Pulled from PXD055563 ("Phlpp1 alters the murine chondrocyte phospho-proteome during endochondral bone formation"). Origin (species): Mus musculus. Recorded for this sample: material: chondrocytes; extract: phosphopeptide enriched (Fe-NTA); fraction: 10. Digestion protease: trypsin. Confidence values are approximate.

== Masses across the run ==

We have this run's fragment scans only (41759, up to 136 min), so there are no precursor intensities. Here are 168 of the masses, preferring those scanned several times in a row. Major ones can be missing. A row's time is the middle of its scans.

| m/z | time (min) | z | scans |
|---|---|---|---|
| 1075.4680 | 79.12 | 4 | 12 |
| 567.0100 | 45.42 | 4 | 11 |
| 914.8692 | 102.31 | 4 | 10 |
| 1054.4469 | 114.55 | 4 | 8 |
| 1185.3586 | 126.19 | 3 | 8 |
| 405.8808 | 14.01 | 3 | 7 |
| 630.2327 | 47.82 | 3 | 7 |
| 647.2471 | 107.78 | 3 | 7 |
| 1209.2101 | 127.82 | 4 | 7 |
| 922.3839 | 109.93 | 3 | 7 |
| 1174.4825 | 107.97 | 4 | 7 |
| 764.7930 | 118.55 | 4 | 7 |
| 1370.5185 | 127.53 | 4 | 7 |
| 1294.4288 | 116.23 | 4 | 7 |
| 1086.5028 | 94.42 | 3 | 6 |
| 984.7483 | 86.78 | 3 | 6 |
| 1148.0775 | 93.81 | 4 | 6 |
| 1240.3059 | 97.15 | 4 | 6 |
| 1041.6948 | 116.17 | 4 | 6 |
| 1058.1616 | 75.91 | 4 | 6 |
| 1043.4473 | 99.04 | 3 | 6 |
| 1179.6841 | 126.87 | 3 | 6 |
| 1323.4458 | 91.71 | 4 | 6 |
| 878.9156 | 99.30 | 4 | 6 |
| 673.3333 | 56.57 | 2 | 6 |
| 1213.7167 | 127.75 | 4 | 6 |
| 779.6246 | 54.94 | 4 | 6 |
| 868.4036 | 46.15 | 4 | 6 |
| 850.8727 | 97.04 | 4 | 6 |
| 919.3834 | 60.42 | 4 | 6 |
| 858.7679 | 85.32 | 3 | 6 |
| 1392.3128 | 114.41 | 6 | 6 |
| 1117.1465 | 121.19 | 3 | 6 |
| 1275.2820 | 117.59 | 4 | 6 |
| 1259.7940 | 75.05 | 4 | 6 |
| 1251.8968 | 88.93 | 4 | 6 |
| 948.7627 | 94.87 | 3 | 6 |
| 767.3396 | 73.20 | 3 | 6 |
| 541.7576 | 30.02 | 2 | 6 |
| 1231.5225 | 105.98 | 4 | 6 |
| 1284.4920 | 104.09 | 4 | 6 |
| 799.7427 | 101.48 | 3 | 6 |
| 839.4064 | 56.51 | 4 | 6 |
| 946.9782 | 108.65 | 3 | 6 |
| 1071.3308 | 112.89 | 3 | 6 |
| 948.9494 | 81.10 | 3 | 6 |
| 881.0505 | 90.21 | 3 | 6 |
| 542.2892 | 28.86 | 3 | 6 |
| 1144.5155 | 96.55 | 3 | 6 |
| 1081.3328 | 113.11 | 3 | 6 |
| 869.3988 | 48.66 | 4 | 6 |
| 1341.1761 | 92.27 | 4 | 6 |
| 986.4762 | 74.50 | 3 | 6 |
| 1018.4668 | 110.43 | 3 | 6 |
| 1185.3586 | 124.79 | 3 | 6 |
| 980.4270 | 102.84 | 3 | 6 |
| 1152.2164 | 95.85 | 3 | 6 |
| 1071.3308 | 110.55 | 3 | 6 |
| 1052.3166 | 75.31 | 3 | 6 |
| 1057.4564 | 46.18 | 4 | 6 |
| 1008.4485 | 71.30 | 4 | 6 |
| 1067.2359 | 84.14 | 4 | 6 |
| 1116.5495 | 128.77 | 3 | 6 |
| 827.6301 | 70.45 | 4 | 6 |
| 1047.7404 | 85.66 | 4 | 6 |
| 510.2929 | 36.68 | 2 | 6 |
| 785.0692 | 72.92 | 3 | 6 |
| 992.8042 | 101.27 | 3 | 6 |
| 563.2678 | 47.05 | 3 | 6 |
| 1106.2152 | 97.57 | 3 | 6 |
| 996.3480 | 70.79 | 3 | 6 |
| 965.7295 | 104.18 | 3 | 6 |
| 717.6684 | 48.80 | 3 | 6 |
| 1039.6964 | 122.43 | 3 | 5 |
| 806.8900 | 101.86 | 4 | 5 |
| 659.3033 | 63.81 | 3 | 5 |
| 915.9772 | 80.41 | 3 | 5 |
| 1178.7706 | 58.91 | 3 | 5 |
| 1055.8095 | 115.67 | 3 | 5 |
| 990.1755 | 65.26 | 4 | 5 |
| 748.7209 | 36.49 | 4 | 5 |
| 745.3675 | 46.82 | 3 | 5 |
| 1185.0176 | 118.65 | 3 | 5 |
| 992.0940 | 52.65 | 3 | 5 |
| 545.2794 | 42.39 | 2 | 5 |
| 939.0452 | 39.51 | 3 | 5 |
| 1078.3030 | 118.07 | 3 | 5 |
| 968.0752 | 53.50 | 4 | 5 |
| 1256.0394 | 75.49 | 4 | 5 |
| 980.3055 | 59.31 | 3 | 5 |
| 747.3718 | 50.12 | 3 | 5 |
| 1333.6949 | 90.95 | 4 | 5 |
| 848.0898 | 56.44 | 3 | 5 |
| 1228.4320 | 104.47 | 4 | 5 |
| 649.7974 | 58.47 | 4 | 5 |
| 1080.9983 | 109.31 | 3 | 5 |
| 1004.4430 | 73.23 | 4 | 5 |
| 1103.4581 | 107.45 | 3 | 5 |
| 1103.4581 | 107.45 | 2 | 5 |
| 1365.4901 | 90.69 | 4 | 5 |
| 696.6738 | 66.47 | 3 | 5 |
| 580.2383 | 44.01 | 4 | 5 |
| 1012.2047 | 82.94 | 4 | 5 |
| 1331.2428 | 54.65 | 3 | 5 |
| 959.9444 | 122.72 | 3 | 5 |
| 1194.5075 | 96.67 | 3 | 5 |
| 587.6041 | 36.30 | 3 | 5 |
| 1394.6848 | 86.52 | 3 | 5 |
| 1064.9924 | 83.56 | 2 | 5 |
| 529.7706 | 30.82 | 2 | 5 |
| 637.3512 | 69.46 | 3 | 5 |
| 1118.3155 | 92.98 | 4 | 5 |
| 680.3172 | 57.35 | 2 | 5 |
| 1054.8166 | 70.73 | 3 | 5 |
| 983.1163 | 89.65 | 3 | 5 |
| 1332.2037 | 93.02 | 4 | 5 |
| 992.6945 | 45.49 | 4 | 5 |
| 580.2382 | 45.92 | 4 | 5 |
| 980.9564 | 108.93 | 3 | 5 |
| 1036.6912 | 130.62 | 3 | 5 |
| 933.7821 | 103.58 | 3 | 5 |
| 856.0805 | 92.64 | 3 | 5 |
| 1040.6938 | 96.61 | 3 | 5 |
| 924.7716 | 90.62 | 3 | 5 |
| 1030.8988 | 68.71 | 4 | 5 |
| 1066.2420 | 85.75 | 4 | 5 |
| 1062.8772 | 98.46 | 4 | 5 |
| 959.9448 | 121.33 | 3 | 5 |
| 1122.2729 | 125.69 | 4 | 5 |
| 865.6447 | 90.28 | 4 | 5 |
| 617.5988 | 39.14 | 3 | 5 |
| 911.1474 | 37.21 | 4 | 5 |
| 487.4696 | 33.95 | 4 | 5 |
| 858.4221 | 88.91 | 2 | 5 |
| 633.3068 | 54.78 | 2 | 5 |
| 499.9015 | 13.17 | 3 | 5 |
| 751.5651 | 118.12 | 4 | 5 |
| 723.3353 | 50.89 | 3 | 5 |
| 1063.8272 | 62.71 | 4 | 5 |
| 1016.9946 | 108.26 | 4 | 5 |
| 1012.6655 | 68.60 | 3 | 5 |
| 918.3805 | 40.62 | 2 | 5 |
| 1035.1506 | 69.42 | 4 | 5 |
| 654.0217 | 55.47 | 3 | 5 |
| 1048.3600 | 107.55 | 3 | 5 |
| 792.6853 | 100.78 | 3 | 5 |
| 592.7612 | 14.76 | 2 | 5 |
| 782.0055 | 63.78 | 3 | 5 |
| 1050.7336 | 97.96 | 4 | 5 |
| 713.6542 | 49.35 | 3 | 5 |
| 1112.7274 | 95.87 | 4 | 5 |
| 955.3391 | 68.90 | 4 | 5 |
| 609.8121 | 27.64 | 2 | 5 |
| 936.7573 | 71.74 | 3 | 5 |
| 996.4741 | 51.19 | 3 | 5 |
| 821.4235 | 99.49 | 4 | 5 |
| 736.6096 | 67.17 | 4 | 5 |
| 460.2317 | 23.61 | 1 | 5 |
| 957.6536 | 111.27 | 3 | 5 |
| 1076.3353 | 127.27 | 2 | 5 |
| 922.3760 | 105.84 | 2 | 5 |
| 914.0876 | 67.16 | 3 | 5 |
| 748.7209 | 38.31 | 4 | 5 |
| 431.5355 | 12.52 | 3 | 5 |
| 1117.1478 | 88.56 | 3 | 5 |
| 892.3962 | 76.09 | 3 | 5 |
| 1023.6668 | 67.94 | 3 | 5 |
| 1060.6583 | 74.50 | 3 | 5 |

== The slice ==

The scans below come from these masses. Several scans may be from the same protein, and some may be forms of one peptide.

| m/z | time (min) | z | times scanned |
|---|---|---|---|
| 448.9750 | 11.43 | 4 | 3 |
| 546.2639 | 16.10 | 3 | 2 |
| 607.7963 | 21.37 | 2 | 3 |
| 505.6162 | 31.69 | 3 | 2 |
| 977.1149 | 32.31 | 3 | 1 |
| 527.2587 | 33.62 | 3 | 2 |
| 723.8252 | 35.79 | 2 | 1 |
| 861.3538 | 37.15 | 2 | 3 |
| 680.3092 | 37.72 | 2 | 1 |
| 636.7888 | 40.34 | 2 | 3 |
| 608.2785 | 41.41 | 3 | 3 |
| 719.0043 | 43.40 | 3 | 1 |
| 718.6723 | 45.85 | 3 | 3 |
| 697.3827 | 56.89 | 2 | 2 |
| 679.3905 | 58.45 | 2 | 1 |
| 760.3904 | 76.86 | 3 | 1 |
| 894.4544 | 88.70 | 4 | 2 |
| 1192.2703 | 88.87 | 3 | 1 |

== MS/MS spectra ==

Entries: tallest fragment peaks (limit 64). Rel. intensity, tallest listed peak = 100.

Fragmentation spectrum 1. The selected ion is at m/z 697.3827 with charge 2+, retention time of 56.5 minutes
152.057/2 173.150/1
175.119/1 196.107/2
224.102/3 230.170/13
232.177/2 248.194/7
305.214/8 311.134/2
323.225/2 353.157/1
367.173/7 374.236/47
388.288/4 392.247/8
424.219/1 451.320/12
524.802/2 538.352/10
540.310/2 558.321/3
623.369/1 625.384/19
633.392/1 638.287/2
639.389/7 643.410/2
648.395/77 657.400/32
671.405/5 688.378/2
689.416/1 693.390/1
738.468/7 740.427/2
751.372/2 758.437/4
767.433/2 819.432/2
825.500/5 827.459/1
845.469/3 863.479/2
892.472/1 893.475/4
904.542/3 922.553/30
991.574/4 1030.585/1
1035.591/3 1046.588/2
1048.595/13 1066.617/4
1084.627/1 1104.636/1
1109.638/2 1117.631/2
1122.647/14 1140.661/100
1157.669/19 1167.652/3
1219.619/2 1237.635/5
Assignment: [+304.2071]-S[+79.9663]PSLSSK[+304.2071] - near certain
Protein: Serine/arginine repetitive matrix protein 1 (Srrm1, Q52KI8) (or a close relative)
Ion assignments: 305.214 is intact tag, 451.320 is y1, 538.352 is y2, 558.321 is b3-H3PO4, 625.384 is y3, 638.287 is b3-H2O, 648.395 is parent-H3PO4++, 671.405 is b4-H3PO4, 688.378 is parent-H2O++, 738.468 is y4, 751.372 is b4-H2O, 758.437 is b5-H3PO4, 825.500 is y5, 845.469 is b6-H3PO4, 904.542 is y6-H2O, 922.553 is y6

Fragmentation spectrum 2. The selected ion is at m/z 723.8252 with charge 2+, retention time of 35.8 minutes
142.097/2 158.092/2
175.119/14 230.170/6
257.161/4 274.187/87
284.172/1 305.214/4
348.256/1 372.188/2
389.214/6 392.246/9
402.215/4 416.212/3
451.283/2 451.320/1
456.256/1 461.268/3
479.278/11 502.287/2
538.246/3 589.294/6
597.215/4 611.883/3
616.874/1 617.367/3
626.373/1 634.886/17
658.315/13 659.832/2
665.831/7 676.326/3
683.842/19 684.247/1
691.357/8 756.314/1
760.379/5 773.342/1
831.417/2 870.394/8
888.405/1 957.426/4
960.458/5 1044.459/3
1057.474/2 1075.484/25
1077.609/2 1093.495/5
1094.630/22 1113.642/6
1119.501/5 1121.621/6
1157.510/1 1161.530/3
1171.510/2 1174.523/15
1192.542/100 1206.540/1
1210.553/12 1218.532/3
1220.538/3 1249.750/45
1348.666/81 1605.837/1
Assignment: [+304.2071]-SSPDS[+79.9663]AEDVR - near certain
Protein: Alpha-2-HS-glycoprotein (AHSG, P12763, Bos taurus), a common contaminant
Ion assignments: 158.092 is y1-NH3, 175.119 is y1, 257.161 is y2-NH3, 274.187 is y2, 305.214 is intact tag, 372.188 is y3-NH3, 389.214 is y3, 392.246 is b1, 451.283 is a2, 461.268 is b2-H2O, 479.278 is b2, 589.294 is y5, 658.315 is y6-H3PO4, 691.357 is b4, 760.379 is b5-H3PO4, 773.342 is y7-H3PO4, 831.417 is b6-H3PO4, 870.394 is y8-H3PO4, 957.426 is y9-H3PO4, 960.458 is b7-H3PO4, 1075.484 is b8-H3PO4

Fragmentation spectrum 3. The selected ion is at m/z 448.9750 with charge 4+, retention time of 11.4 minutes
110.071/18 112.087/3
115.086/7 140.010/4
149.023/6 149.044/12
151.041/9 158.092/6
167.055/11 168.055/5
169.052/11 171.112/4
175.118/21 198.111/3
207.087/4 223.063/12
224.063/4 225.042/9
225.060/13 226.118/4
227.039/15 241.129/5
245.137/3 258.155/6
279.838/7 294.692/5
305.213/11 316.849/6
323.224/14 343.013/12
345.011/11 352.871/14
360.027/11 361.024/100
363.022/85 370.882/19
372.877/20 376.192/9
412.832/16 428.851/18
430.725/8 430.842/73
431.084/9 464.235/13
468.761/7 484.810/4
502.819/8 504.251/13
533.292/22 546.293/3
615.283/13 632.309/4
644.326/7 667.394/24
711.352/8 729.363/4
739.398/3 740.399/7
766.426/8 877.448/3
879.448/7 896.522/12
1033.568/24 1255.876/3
Assignment: [+304.2071]-TRHS[+79.9663]PTPQQSNR - likely; [+304.2071]-T[+79.9663]RHSPTPQQSNR - long shot
The doubt is over which residue is modified.
Protein: Serine/arginine repetitive matrix protein 1 (Srrm1, Q52KI8)
Ion assignments (top candidate): 110.071 is imm H, 112.087 is imm R-NH3, 158.092 is y1-NH3, 175.118 is y1, 305.213 is intact tag, 376.192 is y3, 464.235 is y8++, 504.251 is y4, 615.283 is y5-NH3, 632.309 is y5, 711.352 is y6-H2O, 729.363 is y6

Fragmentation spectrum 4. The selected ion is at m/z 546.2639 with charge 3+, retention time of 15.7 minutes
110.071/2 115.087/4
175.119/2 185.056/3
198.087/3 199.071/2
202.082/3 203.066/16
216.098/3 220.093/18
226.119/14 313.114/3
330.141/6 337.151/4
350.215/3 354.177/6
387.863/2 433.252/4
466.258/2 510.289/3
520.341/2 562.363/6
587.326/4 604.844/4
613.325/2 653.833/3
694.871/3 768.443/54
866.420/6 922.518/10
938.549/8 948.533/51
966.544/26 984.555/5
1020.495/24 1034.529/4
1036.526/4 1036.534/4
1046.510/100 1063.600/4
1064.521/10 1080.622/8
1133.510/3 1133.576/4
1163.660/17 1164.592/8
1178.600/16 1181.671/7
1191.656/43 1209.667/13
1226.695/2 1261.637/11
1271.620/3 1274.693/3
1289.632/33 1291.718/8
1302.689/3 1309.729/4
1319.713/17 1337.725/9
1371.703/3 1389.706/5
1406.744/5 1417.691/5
Assignment: [+304.2071]-TRHS[+79.9663]PTPQQSN - near certain
Protein: Serine/arginine repetitive matrix protein 1 (Srrm1, Q52KI8)
Ion assignments: 110.071 is imm H, 198.087 is internal QS-H2O, 202.082 is y2-H2O, 203.066 is y2-NH3, 216.098 is internal QS, 220.093 is y2, 226.119 is internal PQ, 330.141 is y3-H2O, 350.215 is b3++, 354.177 is internal PQQ, 433.252 is b5-H3PO4++, 562.363 is b2, 768.443 is b4-H3PO4, 866.420 is b4, 966.544 is b6-H3PO4, 1036.526 is a6, 1046.510 is b6-H2O, 1063.600 is b7-H3PO4, 1064.521 is b6, 1191.656 is b8-H3PO4, 1261.637 is a8, 1271.620 is b8-H2O, 1289.632 is b8, 1319.713 is b9-H3PO4, 1406.744 is b10-H3PO4, 1417.691 is b9

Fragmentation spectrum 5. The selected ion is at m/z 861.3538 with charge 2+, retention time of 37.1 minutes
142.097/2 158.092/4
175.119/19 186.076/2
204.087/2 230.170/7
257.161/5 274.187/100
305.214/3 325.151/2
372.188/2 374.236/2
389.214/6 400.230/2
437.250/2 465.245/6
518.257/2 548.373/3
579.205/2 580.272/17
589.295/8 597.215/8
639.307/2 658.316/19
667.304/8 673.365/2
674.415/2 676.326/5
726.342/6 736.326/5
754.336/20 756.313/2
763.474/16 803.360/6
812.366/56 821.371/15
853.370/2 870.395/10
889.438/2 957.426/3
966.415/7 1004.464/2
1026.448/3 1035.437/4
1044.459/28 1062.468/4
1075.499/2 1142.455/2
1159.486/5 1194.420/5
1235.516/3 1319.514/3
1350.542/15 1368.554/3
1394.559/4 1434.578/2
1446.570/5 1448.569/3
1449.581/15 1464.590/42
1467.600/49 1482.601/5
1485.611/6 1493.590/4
Compared with scan 2, the neutral mass is about 275.06 Da heavier. Recurring here: that scan's y1, y2, y3 and y5. Moved by the same mass: that scan's b1 to 667.304 (b3 here), b2 to 754.336 (b4 here), b4 to 966.415 (b6 here).
Assignment: [+304.2071]-C[+57.0215]DSSPDS[+79.9663]AEDVR - near certain
Protein: Alpha-2-HS-glycoprotein (AHSG, P12763, Bos taurus), a common contaminant
Ion assignments: 158.092 is y1-NH3, 175.119 is y1, 257.161 is y2-NH3, 274.187 is y2, 305.214 is intact tag, 372.188 is y3-NH3, 389.214 is y3, 437.250 is a1, 465.245 is b1, 518.257 is y4, 580.272 is b2, 589.295 is y5, 639.307 is a3, 658.316 is y6-H3PO4, 667.304 is b3, 726.342 is a4, 736.326 is b4-H2O, 754.336 is b4, 812.366 is parent-H3PO4++, 870.395 is y8-H3PO4, 957.426 is y9-H3PO4, 966.415 is b6, 1035.437 is b7-H3PO4, 1044.459 is y10-H3PO4, 1159.486 is y11-H3PO4, 1235.516 is b9-H3PO4, 1350.542 is b10-H3PO4

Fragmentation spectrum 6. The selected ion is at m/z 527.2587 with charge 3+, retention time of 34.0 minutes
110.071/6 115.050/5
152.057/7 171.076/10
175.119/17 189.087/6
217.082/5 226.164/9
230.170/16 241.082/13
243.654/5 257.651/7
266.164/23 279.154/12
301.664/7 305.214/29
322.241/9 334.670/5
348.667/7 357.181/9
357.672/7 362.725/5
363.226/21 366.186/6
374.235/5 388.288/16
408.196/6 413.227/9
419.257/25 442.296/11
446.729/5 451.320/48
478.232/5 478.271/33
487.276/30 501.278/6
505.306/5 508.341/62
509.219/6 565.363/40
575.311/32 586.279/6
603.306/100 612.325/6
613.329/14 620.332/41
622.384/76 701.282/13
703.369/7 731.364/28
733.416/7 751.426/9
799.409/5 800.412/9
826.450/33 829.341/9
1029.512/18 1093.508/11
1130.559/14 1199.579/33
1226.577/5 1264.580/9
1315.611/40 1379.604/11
Assignment: [+304.2071]-NS[+79.9663]DQEGGGK[+304.2071] - near certain
Protein: Serine/arginine repetitive matrix protein 1 (Srrm1, Q52KI8)
Ion assignments: 226.164 is y1++, 305.214 is intact tag, 419.257 is b1, 451.320 is y1, 508.341 is y2, 565.363 is y3, 603.306 is b3-H3PO4, 622.384 is y4, 701.282 is b3, 731.364 is b4-H3PO4, 733.416 is y5-H2O, 751.426 is y5, 829.341 is b4

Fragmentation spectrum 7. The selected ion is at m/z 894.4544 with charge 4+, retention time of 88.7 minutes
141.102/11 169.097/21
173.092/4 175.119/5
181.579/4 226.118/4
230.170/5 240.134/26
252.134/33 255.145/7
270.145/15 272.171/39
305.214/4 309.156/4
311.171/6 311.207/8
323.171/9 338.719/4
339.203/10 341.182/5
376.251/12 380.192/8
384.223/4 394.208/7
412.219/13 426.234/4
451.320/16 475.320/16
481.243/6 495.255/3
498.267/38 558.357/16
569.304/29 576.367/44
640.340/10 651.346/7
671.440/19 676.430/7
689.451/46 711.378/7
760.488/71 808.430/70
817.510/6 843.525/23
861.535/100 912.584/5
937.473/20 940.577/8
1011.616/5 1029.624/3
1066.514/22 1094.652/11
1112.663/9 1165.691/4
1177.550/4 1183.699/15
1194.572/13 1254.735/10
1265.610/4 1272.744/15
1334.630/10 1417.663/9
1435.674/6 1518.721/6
Assignment: [+304.2071]-AVTIATPATAAPAAVSAATTTS[+79.9663]AQEEPAAAPEPR - likely; [+304.2071]-AVTIATPATAAPAAVSAATTT[+79.9663]SAQEEPAAAPEPR - long shot; [+304.2071]-AVTIATPATAAPAAVS[+79.9663]AATTTSAQEEPAAAPEPR - long shot
The doubt is over which residue is modified.
Protein: Serine/arginine repetitive matrix protein 1 (Srrm1, Q52KI8)
Ion assignments (top candidate): 141.102 is internal PA-CO, 169.097 is internal PA, 173.092 is internal AT, 175.119 is y1, 240.134 is internal AAP, 252.134 is internal ATP-H2O, 255.145 is y2-NH3, 270.145 is internal ATP, 272.171 is y2, 305.214 is intact tag, 311.171 is internal AAPA, 339.203 is internal PAAV, 341.182 is internal ATPA, 376.251 is b1, 412.219 is internal PATAA, 426.234 is internal PAAVS, 475.320 is b2, 481.243 is y4-NH3, 498.267 is y4, 558.357 is b3-H2O, 569.304 is y5, 576.367 is b3, 640.340 is y6, 671.440 is b4-H2O, 689.451 is b4, 711.378 is y7, 760.488 is b5, 808.430 is y8, 843.525 is b6-H2O, 861.535 is b6, 937.473 is y9, 940.577 is b7-H2O, 1011.616 is b8-H2O, 1029.624 is b8, 1066.514 is y10, 1112.663 is b9-H2O, 1177.550 is y11-NH3, 1183.699 is b10-H2O, 1194.572 is y11, 1254.735 is b11-H2O, 1265.610 is y12, 1272.744 is b11, 1334.630 is y13-H3PO4, 1435.674 is y14-H3PO4

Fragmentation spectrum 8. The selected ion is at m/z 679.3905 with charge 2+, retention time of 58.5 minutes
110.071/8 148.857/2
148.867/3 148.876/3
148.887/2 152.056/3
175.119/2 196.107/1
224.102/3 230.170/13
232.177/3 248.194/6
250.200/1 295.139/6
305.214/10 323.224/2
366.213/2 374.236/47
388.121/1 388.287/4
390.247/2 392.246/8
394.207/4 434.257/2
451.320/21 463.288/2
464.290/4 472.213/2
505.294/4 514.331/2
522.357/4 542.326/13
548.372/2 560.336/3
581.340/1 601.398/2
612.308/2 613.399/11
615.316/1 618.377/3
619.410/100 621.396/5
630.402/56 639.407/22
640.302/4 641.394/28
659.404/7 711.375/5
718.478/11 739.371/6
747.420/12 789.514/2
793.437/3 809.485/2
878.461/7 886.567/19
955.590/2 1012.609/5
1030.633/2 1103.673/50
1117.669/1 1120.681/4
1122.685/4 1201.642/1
Assignment: [+304.2071]-S[+79.9663]PAVPAK[+304.2071] - near certain
Protein: Serine/arginine repetitive matrix protein 1 (Srrm1, Q52KI8)
Ion assignments: 305.214 is intact tag, 451.320 is y1, 472.213 is b1, 522.357 is y2, 542.326 is b3-H3PO4, 601.398 is y3-H2O, 612.308 is a3, 619.410 is y3, 630.402 is parent-H3PO4++, 640.302 is b3, 641.394 is b4-H3PO4, 711.375 is a4, 718.478 is y4, 739.371 is b4, 789.514 is y5, 809.485 is b6-H3PO4, 886.567 is y6

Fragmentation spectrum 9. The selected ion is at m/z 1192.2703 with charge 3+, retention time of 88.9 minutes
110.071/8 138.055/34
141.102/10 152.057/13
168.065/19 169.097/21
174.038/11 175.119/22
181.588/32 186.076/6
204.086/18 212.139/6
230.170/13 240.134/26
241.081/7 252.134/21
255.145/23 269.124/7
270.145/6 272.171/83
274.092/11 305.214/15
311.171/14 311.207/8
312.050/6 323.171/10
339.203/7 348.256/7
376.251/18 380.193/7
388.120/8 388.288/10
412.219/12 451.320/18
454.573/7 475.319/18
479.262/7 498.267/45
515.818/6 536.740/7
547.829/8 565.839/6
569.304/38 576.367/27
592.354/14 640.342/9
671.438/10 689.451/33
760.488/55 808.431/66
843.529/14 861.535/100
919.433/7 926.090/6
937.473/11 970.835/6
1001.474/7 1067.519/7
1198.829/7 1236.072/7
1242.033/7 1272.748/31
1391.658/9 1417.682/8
Assignment: [+304.2071]-AVTIATPATAAPAAVS[+79.9663]AATTTSAQEEPAAAPEPR - long shot; [+304.2071]-AVTIATPATAAPAAVSAATTTS[+79.9663]AQEEPAAAPEPR - long shot; [+304.2071]-AVTIATPATAAPAAVSAAT[+79.9663]TTSAQEEPAAAPEPR - long shot; [+304.2071]-AVTIATPATAAPAAVSAATT[+79.9663]TSAQEEPAAAPEPR - long shot
The doubt is over which residue is modified.
Protein: Serine/arginine repetitive matrix protein 1 (Srrm1, Q52KI8), if the peptide is right
Ion assignments (top candidate): 141.102 is internal PA-CO, 169.097 is internal PA, 175.119 is y1, 240.134 is internal AAP, 252.134 is internal ATP-H2O, 255.145 is y2-NH3, 270.145 is internal ATP, 272.171 is y2, 305.214 is intact tag, 311.171 is internal AAPA, 339.203 is internal PAAV, 348.256 is a1, 376.251 is b1, 412.219 is internal PATAA, 475.319 is b2, 498.267 is y4, 569.304 is y5, 576.367 is b3, 640.342 is y6, 671.438 is b4-H2O, 689.451 is b4, 760.488 is b5, 808.431 is y8, 843.529 is b6-H2O, 861.535 is b6, 937.473 is y9, 1272.748 is b11

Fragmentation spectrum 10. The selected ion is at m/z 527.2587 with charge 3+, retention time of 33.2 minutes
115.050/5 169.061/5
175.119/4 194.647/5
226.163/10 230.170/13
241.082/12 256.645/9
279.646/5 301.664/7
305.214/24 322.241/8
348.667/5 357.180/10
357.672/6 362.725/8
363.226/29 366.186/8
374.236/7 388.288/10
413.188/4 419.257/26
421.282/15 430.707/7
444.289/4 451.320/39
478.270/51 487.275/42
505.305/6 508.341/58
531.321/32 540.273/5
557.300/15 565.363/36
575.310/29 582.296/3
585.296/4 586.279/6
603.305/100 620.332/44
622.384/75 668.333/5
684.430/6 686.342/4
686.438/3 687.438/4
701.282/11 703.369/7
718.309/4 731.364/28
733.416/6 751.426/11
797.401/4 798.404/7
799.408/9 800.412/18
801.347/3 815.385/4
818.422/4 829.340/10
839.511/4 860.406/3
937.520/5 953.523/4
Same precursor as scan 6. Recurring here: that scan's b3, b4, y1, y1++, y2, y3, y4 and y5.
Assignment: [+304.2071]-NS[+79.9663]DQEGGGK[+304.2071] - near certain
Protein: Serine/arginine repetitive matrix protein 1 (Srrm1, Q52KI8)
Ion assignments: 115.050 is internal GG, 226.163 is y1++, 305.214 is intact tag, 419.257 is b1, 451.320 is y1, 508.341 is y2, 565.363 is y3, 603.305 is b3-H3PO4, 622.384 is y4, 701.282 is b3, 731.364 is b4-H3PO4, 733.416 is y5-H2O, 751.426 is y5, 801.347 is a4, 829.340 is b4, 860.406 is b5-H3PO4

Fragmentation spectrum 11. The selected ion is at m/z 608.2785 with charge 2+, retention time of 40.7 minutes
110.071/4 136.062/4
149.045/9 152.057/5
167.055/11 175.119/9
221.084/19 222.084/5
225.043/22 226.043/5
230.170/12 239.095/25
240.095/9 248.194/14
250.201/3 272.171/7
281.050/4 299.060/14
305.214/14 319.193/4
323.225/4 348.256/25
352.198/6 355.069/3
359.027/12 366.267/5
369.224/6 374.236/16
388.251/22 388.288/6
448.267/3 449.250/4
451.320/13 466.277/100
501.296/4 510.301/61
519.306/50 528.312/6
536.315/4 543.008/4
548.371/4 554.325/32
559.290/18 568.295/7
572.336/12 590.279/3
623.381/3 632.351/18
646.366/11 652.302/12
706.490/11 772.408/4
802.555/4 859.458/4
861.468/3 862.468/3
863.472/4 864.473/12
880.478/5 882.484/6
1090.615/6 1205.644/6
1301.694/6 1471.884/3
Assignment: [+304.2071]-T[+79.9663]PS[+79.9663]PPPR - near certain
Protein: Serine/arginine repetitive matrix protein 1 (Srrm1, Q52KI8)
Ion assignments: 175.119 is y1, 272.171 is y2, 305.214 is intact tag, 352.198 is y3-NH3, 369.224 is y3, 448.267 is y4-H2O, 449.250 is y4-NH3, 466.277 is y4, 559.290 is parent-H3PO4++, 632.351 is y6-H3PO4, 652.302 is b3-H3PO4

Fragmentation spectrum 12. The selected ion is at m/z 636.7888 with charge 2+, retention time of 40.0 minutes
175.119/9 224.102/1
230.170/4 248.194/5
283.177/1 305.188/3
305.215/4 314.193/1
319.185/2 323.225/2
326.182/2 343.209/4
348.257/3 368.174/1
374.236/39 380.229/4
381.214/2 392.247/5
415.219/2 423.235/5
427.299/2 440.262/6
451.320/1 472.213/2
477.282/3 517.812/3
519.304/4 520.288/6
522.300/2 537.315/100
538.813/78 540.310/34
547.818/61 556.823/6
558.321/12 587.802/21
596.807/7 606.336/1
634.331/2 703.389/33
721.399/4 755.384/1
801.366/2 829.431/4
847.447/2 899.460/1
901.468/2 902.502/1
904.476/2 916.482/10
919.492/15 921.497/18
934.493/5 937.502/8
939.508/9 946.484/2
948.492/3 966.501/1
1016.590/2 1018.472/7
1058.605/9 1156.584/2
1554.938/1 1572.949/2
Assignment: [+304.2071]-S[+79.9663]PS[+79.9663]PPPAR - near certain
Protein: Serine/arginine repetitive matrix protein 1 (Srrm1, Q52KI8)
Ion assignments: 175.119 is y1, 305.215 is intact tag, 326.182 is y3-NH3, 343.209 is y3, 423.235 is y4-NH3, 440.262 is y4, 472.213 is b1, 520.288 is y5-NH3, 537.315 is y5, 587.802 is parent-H3PO4++, 606.336 is y6-H3PO4, 703.389 is y7-H3PO4, 801.366 is y7

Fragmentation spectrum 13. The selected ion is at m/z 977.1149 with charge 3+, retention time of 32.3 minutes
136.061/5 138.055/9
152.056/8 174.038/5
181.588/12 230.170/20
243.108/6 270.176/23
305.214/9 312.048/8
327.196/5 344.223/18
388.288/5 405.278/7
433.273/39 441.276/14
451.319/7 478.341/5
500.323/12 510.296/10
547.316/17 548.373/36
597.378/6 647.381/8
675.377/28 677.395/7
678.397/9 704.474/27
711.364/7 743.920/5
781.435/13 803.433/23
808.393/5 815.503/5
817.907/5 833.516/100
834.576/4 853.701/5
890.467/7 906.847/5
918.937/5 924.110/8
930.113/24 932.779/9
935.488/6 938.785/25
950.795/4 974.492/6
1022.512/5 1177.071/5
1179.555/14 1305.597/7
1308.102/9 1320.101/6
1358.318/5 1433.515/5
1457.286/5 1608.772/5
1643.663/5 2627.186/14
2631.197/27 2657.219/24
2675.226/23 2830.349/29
Assignment: [+304.2071]-QNQQSSSDSGSS[+79.9663]STSEDERPK[+304.2071] - long shot; [+304.2071]-QNQQSSSDSGSSS[+79.9663]TSEDERPK[+304.2071] - long shot; [+304.2071]-QNQQSSSDSGSSSTS[+79.9663]EDERPK[+304.2071] - long shot; [+304.2071]-QNQQSSSDSGSSST[+79.9663]SEDERPK[+304.2071] - long shot
The doubt is over which residue is modified.
Protein: Serine/arginine repetitive matrix protein 1 (Srrm1, Q52KI8)
Ion assignments (top candidate): 243.108 is internal NQ, 305.214 is intact tag, 405.278 is a1, 433.273 is b1, 451.319 is y1, 547.316 is b2, 548.373 is y2, 647.381 is a3, 675.377 is b3, 704.474 is y3, 711.364 is y10-H3PO4++, 803.433 is b4, 815.503 is y4-H2O, 833.516 is y4, 890.467 is b5, 1179.555 is b8, 1305.597 is b10-H2O

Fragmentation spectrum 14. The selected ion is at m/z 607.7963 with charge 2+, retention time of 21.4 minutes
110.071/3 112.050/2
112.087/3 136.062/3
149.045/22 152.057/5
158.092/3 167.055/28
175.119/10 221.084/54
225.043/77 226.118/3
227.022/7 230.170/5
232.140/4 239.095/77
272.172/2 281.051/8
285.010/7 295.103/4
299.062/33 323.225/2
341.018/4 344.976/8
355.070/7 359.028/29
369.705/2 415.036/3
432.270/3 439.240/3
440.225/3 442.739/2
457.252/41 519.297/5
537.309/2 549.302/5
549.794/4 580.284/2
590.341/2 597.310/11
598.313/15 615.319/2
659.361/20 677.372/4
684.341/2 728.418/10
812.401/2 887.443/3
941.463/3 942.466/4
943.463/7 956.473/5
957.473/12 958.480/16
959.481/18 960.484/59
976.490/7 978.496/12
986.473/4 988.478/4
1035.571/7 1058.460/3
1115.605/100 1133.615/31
Assignment: [+304.2071]-GASAS[+79.9663]PQGR - likely; [+304.2071]-GAS[+79.9663]ASPQGR - long shot
The doubt is over which residue is modified.
Protein: Serine/arginine repetitive matrix protein 1 (Srrm1, Q52KI8)
Ion assignments (top candidate): 112.087 is imm R-NH3, 158.092 is y1-NH3, 175.119 is y1, 232.140 is y2, 439.240 is y4-H2O, 440.225 is y4-NH3, 457.252 is y4, 597.310 is y6-H3PO4, 684.341 is y7-H3PO4

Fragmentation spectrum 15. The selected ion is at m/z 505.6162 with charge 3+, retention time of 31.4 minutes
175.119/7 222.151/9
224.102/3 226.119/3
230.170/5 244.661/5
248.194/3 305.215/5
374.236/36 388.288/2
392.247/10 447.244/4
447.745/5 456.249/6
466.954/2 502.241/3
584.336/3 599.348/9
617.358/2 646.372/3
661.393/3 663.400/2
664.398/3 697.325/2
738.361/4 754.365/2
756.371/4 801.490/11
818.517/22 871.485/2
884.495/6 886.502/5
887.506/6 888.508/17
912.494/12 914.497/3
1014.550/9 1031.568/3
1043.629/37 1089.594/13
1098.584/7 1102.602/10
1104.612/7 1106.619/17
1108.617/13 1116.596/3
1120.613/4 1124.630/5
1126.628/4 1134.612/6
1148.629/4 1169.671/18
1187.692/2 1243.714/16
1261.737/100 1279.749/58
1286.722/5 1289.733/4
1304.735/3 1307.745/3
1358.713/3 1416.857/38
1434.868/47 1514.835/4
Assignment: [+304.2071]-S[+79.9663]PQPNK[+304.2071]R - very likely
Protein: Serine/arginine repetitive matrix protein 1 (Srrm1, Q52KI8)
Ion assignments: 175.119 is y1, 305.215 is intact tag, 599.348 is b3-H3PO4, 697.325 is b3, 801.490 is y4-NH3, 818.517 is y4, 1043.629 is y6, 1514.835 is parent

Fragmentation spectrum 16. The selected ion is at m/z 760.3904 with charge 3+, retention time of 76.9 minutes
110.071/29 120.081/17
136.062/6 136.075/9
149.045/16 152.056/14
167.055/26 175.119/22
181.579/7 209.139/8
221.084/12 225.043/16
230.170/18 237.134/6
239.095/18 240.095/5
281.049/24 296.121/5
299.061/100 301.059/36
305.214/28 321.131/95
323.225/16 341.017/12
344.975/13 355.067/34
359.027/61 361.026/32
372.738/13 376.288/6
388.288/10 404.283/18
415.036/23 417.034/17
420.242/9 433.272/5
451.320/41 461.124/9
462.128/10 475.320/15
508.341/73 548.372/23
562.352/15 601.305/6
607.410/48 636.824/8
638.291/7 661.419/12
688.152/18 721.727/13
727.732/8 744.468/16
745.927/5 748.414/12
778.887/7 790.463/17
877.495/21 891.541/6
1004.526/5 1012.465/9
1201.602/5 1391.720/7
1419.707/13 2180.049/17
Assignment: [+304.2071]-VASVESSS[+79.9663]GEAFHVGK[+304.2071] - toss-up; [+304.2071]-VASVESS[+79.9663]SGEAFHVGK[+304.2071] - toss-up
The doubt is over which residue is modified.
Protein: Alpha-2-HS-glycoprotein (AHSG, P12763, Bos taurus), a common contaminant
Ion assignments (top candidate): 110.071 is imm H, 120.081 is imm F, 305.214 is intact tag, 372.738 is y4++, 376.288 is a1, 404.283 is b1, 451.320 is y1, 475.320 is b2, 508.341 is y2, 562.352 is b3, 607.410 is y3, 661.419 is b4, 727.732 is parent-H3PO4+++, 744.468 is y4, 790.463 is b5, 877.495 is b6, 891.541 is y5, 1391.720 is y11-H3PO4

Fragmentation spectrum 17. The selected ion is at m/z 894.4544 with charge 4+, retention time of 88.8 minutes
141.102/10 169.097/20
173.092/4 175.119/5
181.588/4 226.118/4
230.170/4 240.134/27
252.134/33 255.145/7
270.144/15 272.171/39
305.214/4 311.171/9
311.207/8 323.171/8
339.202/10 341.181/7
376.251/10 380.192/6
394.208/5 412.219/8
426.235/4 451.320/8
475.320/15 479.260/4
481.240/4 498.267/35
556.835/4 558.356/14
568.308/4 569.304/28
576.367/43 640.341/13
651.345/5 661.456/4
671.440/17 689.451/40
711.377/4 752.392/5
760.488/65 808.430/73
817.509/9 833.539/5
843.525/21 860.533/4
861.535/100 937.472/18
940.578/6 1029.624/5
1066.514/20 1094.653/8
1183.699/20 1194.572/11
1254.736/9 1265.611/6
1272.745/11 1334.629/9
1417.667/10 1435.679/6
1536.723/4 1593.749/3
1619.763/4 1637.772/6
Assignment: [+304.2071]-AVTIATPATAAPAAVSAATTTS[+79.9663]AQEEPAAAPEPR - very likely; [+304.2071]-AVTIATPATAAPAAVSAATTT[+79.9663]SAQEEPAAAPEPR - long shot
The doubt is over which residue is modified.
Protein: Serine/arginine repetitive matrix protein 1 (Srrm1, Q52KI8)
Ion assignments (top candidate): 141.102 is internal PA-CO, 169.097 is internal PA, 173.092 is internal AT, 175.119 is y1, 240.134 is internal AAP, 252.134 is internal ATP-H2O, 255.145 is y2-NH3, 270.144 is internal ATP, 272.171 is y2, 305.214 is intact tag, 311.171 is internal AAPA, 339.202 is internal PAAV, 341.181 is internal ATPA, 376.251 is b1, 412.219 is internal PATAA, 426.235 is internal PAAVS, 475.320 is b2, 481.240 is y4-NH3, 498.267 is y4, 558.356 is b3-H2O, 569.304 is y5, 576.367 is b3, 640.341 is y6, 661.456 is a4, 671.440 is b4-H2O, 689.451 is b4, 711.377 is y7, 760.488 is b5, 808.430 is y8, 833.539 is a6, 843.525 is b6-H2O, 861.535 is b6, 937.472 is y9, 940.578 is b7-H2O, 1029.624 is b8, 1066.514 is y10, 1183.699 is b10-H2O, 1194.572 is y11, 1254.736 is b11-H2O, 1265.611 is y12, 1272.745 is b11, 1334.629 is y13-H3PO4, 1435.679 is y14-H3PO4, 1536.723 is y15-H3PO4, 1637.772 is y16-H3PO4

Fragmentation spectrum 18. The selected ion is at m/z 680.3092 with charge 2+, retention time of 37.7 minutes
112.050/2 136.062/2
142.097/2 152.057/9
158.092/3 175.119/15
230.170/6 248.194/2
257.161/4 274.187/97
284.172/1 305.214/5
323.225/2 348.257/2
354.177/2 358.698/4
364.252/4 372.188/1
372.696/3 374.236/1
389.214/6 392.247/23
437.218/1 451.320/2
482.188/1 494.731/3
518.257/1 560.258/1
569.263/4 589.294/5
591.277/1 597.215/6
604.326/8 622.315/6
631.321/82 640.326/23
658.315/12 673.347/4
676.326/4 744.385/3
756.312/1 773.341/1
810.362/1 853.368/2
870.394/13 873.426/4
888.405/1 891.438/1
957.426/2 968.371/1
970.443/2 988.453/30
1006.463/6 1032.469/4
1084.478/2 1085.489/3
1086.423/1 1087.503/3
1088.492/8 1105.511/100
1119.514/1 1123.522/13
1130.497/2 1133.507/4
Compared with scan 2, the neutral mass is about 87.03 Da lighter. Recurring here: that scan's b1, y1, y2, y3 and y5. Moved by the same mass: scan 2's b4 to 604.326 (b3 here).
Assignment: [+304.2071]-SPDS[+79.9663]AEDVR - near certain
Protein: Alpha-2-HS-glycoprotein (AHSG, P12763, Bos taurus), a common contaminant
Ion assignments: 158.092 is y1-NH3, 175.119 is y1, 257.161 is y2-NH3, 274.187 is y2, 305.214 is intact tag, 364.252 is a1, 372.188 is y3-NH3, 389.214 is y3, 392.247 is b1, 518.257 is y4, 589.294 is y5, 604.326 is b3, 631.321 is parent-H3PO4++, 658.315 is y6-H3PO4, 673.347 is b4-H3PO4, 744.385 is b5-H3PO4, 773.341 is y7-H3PO4, 870.394 is y8-H3PO4, 873.426 is b6-H3PO4, 968.371 is y8, 988.453 is b7-H3PO4, 1086.423 is b7

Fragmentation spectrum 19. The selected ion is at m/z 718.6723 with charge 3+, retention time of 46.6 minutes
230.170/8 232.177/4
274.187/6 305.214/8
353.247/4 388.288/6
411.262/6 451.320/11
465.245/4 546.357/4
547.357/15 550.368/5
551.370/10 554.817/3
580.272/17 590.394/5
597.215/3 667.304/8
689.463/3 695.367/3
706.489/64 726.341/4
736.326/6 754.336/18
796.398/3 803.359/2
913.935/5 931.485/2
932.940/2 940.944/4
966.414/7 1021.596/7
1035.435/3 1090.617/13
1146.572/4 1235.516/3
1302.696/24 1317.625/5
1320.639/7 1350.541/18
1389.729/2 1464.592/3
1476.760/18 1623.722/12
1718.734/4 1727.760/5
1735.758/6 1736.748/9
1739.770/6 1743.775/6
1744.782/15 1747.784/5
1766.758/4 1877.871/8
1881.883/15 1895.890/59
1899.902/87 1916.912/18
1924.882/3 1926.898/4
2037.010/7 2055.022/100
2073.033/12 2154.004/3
Against scan 5, this peptide measures about 432.30 Da heavier. Shared peaks include scan 5's b1, b2, b3, b4 and b6. Shifted by that mass: scan 5's y2 to 706.489 (y3 here), y5 to 1021.596 (y6 here).
Assignment: [+304.2071]-C[+57.0215]DSSPDS[+79.9663]AEDVRK[+304.2071] - near certain
Protein: Alpha-2-HS-glycoprotein (AHSG, P12763, Bos taurus), a common contaminant
Ion assignments: 305.214 is intact tag, 411.262 is y4++, 451.320 is y1, 465.245 is b1, 580.272 is b2, 590.394 is y2-NH3, 667.304 is b3, 689.463 is y3-NH3, 695.367 is y10-H3PO4++, 706.489 is y3, 726.341 is a4, 736.326 is b4-H2O, 754.336 is b4, 796.398 is y12-H3PO4++, 803.359 is b12-H3PO4++, 966.414 is b6, 1021.596 is y6, 1035.435 is b7-H3PO4, 1090.617 is y7-H3PO4, 1235.516 is b9-H3PO4, 1302.696 is y9-H3PO4, 1350.541 is b10-H3PO4, 1389.729 is y10-H3PO4, 1476.760 is y11-H3PO4, 2154.004 is parent

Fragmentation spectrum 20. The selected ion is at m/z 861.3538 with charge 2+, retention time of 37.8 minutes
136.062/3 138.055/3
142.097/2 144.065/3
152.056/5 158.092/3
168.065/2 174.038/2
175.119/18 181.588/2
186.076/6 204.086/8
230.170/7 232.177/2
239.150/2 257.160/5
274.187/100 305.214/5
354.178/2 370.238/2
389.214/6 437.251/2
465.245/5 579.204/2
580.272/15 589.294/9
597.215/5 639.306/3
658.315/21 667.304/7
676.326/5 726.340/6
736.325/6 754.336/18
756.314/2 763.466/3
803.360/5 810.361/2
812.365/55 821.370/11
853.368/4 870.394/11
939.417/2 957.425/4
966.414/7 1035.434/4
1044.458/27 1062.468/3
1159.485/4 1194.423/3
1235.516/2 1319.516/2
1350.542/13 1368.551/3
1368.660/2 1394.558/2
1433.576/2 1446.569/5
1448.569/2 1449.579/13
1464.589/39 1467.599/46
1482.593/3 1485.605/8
The same precursor as scan 5. The peaks in common include scan 5's b2, b3, b4, b6, y1, y2, y3 and y5.
Assignment: [+304.2071]-C[+57.0215]DSSPDS[+79.9663]AEDVR - near certain
Protein: Alpha-2-HS-glycoprotein (AHSG, P12763, Bos taurus), a common contaminant
Ion assignments: 158.092 is y1-NH3, 175.119 is y1, 257.160 is y2-NH3, 274.187 is y2, 305.214 is intact tag, 389.214 is y3, 437.251 is a1, 465.245 is b1, 580.272 is b2, 589.294 is y5, 639.306 is a3, 658.315 is y6-H3PO4, 667.304 is b3, 726.340 is a4, 736.325 is b4-H2O, 754.336 is b4, 812.365 is parent-H3PO4++, 870.394 is y8-H3PO4, 957.425 is y9-H3PO4, 966.414 is b6, 1035.434 is b7-H3PO4, 1044.458 is y10-H3PO4, 1159.485 is y11-H3PO4, 1235.516 is b9-H3PO4, 1350.542 is b10-H3PO4

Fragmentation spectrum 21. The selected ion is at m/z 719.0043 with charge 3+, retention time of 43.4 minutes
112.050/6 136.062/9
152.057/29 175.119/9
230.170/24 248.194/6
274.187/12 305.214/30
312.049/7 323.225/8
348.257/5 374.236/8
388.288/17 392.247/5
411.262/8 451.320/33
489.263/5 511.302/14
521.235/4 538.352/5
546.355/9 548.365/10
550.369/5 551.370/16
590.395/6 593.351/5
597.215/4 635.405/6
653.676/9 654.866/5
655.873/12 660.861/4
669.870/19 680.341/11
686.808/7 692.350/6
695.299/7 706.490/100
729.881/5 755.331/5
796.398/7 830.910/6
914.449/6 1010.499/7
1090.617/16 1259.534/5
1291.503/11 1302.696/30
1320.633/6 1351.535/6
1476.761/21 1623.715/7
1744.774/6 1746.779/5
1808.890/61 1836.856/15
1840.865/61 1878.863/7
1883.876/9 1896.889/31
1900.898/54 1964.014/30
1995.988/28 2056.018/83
Assignment: [+304.2071]-C[+57.0215]DSS[+79.9663]PDSAEDVRK[+304.2071] as its M+1 isotope - toss-up; [+304.2071]-C[+57.0215]DSSPDS[+79.9663]AEDVRK[+304.2071] as its M+1 isotope - long shot; [+304.2071]-C[+57.0215]DS[+79.9663]SPDSAEDVRK[+304.2071] as its M+1 isotope - long shot
The doubt is over which residue is modified.
Protein: Alpha-2-HS-glycoprotein (AHSG, P12763, Bos taurus), a common contaminant
Ion assignments (top candidate): 305.214 is intact tag, 411.262 is y4++, 451.320 is y1, 511.302 is y6++, 590.395 is y2-NH3, 660.861 is y9++, 706.490 is y3, 796.398 is y12-H3PO4++, 1090.617 is y7-H2O, 1302.696 is y9-H2O, 1476.761 is y11-H3PO4

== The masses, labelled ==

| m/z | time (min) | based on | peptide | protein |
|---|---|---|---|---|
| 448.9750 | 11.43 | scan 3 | [+304.2071]-TRHS[+79.9663]PTPQQSNR (site uncertain) | Srrm1 |
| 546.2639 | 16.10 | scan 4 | [+304.2071]-TRHS[+79.9663]PTPQQSN | Srrm1 |
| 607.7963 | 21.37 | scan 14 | [+304.2071]-GASAS[+79.9663]PQGR (site uncertain) | Srrm1 |
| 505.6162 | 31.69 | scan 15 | [+304.2071]-S[+79.9663]PQPNK[+304.2071]R | Srrm1 |
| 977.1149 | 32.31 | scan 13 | [+304.2071]-QNQQSSSDSGSS[+79.9663]STSEDERPK[+304.2071] (site uncertain) | Srrm1 |
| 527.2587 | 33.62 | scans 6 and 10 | [+304.2071]-NS[+79.9663]DQEGGGK[+304.2071] | Srrm1 |
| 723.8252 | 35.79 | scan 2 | [+304.2071]-SSPDS[+79.9663]AEDVR | AHSG of Bos taurus, a contaminant |
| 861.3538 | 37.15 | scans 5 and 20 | [+304.2071]-C[+57.0215]DSSPDS[+79.9663]AEDVR | AHSG of Bos taurus, a contaminant |
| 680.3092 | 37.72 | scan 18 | [+304.2071]-SPDS[+79.9663]AEDVR | AHSG of Bos taurus, a contaminant |
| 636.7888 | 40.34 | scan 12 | [+304.2071]-S[+79.9663]PS[+79.9663]PPPAR | Srrm1 |
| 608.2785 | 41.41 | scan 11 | [+304.2071]-T[+79.9663]PS[+79.9663]PPPR | Srrm1 |
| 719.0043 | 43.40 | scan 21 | [+304.2071]-C[+57.0215]DSS[+79.9663]PDSAEDVRK[+304.2071] as its M+1 isotope (site uncertain) | AHSG of Bos taurus, a contaminant |
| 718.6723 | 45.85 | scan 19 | [+304.2071]-C[+57.0215]DSSPDS[+79.9663]AEDVRK[+304.2071] | AHSG of Bos taurus, a contaminant |
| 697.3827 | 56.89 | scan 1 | [+304.2071]-S[+79.9663]PSLSSK[+304.2071] | Srrm1 (or a close relative) |
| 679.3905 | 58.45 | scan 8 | [+304.2071]-S[+79.9663]PAVPAK[+304.2071] | Srrm1 |
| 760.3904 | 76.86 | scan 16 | [+304.2071]-VASVESSS[+79.9663]GEAFHVGK[+304.2071] (site uncertain) | AHSG of Bos taurus, a contaminant |
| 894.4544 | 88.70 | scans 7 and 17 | [+304.2071]-AVTIATPATAAPAAVSAATTTS[+79.9663]AQEEPAAAPEPR (site uncertain) | Srrm1 |
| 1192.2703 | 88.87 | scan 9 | [+304.2071]-AVTIATPATAAPAAVS[+79.9663]AATTTSAQEEPAAAPEPR (only a guess) | Srrm1, if the peptide is right |

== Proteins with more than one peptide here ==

- Scans 1, 3, 4, 6, 7, 8, 10, 11, 12, 13, 14, 15 and 17: 11 peptides of Serine/arginine repetitive matrix protein 1 (Srrm1, Q52KI8). These scans cover residues 409-420, 486-506, 561-568, 600-606, 672-678, 694-700, 721-729, 822-828, 842-850 and 877-910 of its 946 residues. 1 of the peptides could also come from a close relative. Scan 9 may belong here too.
- Scans 2, 5, 16, 18, 19, 20 and 21: 5 peptides of Alpha-2-HS-glycoprotein (AHSG, P12763, Bos taurus), a common contaminant. These scans cover residues 132-144 and 318-333 of its 359 residues.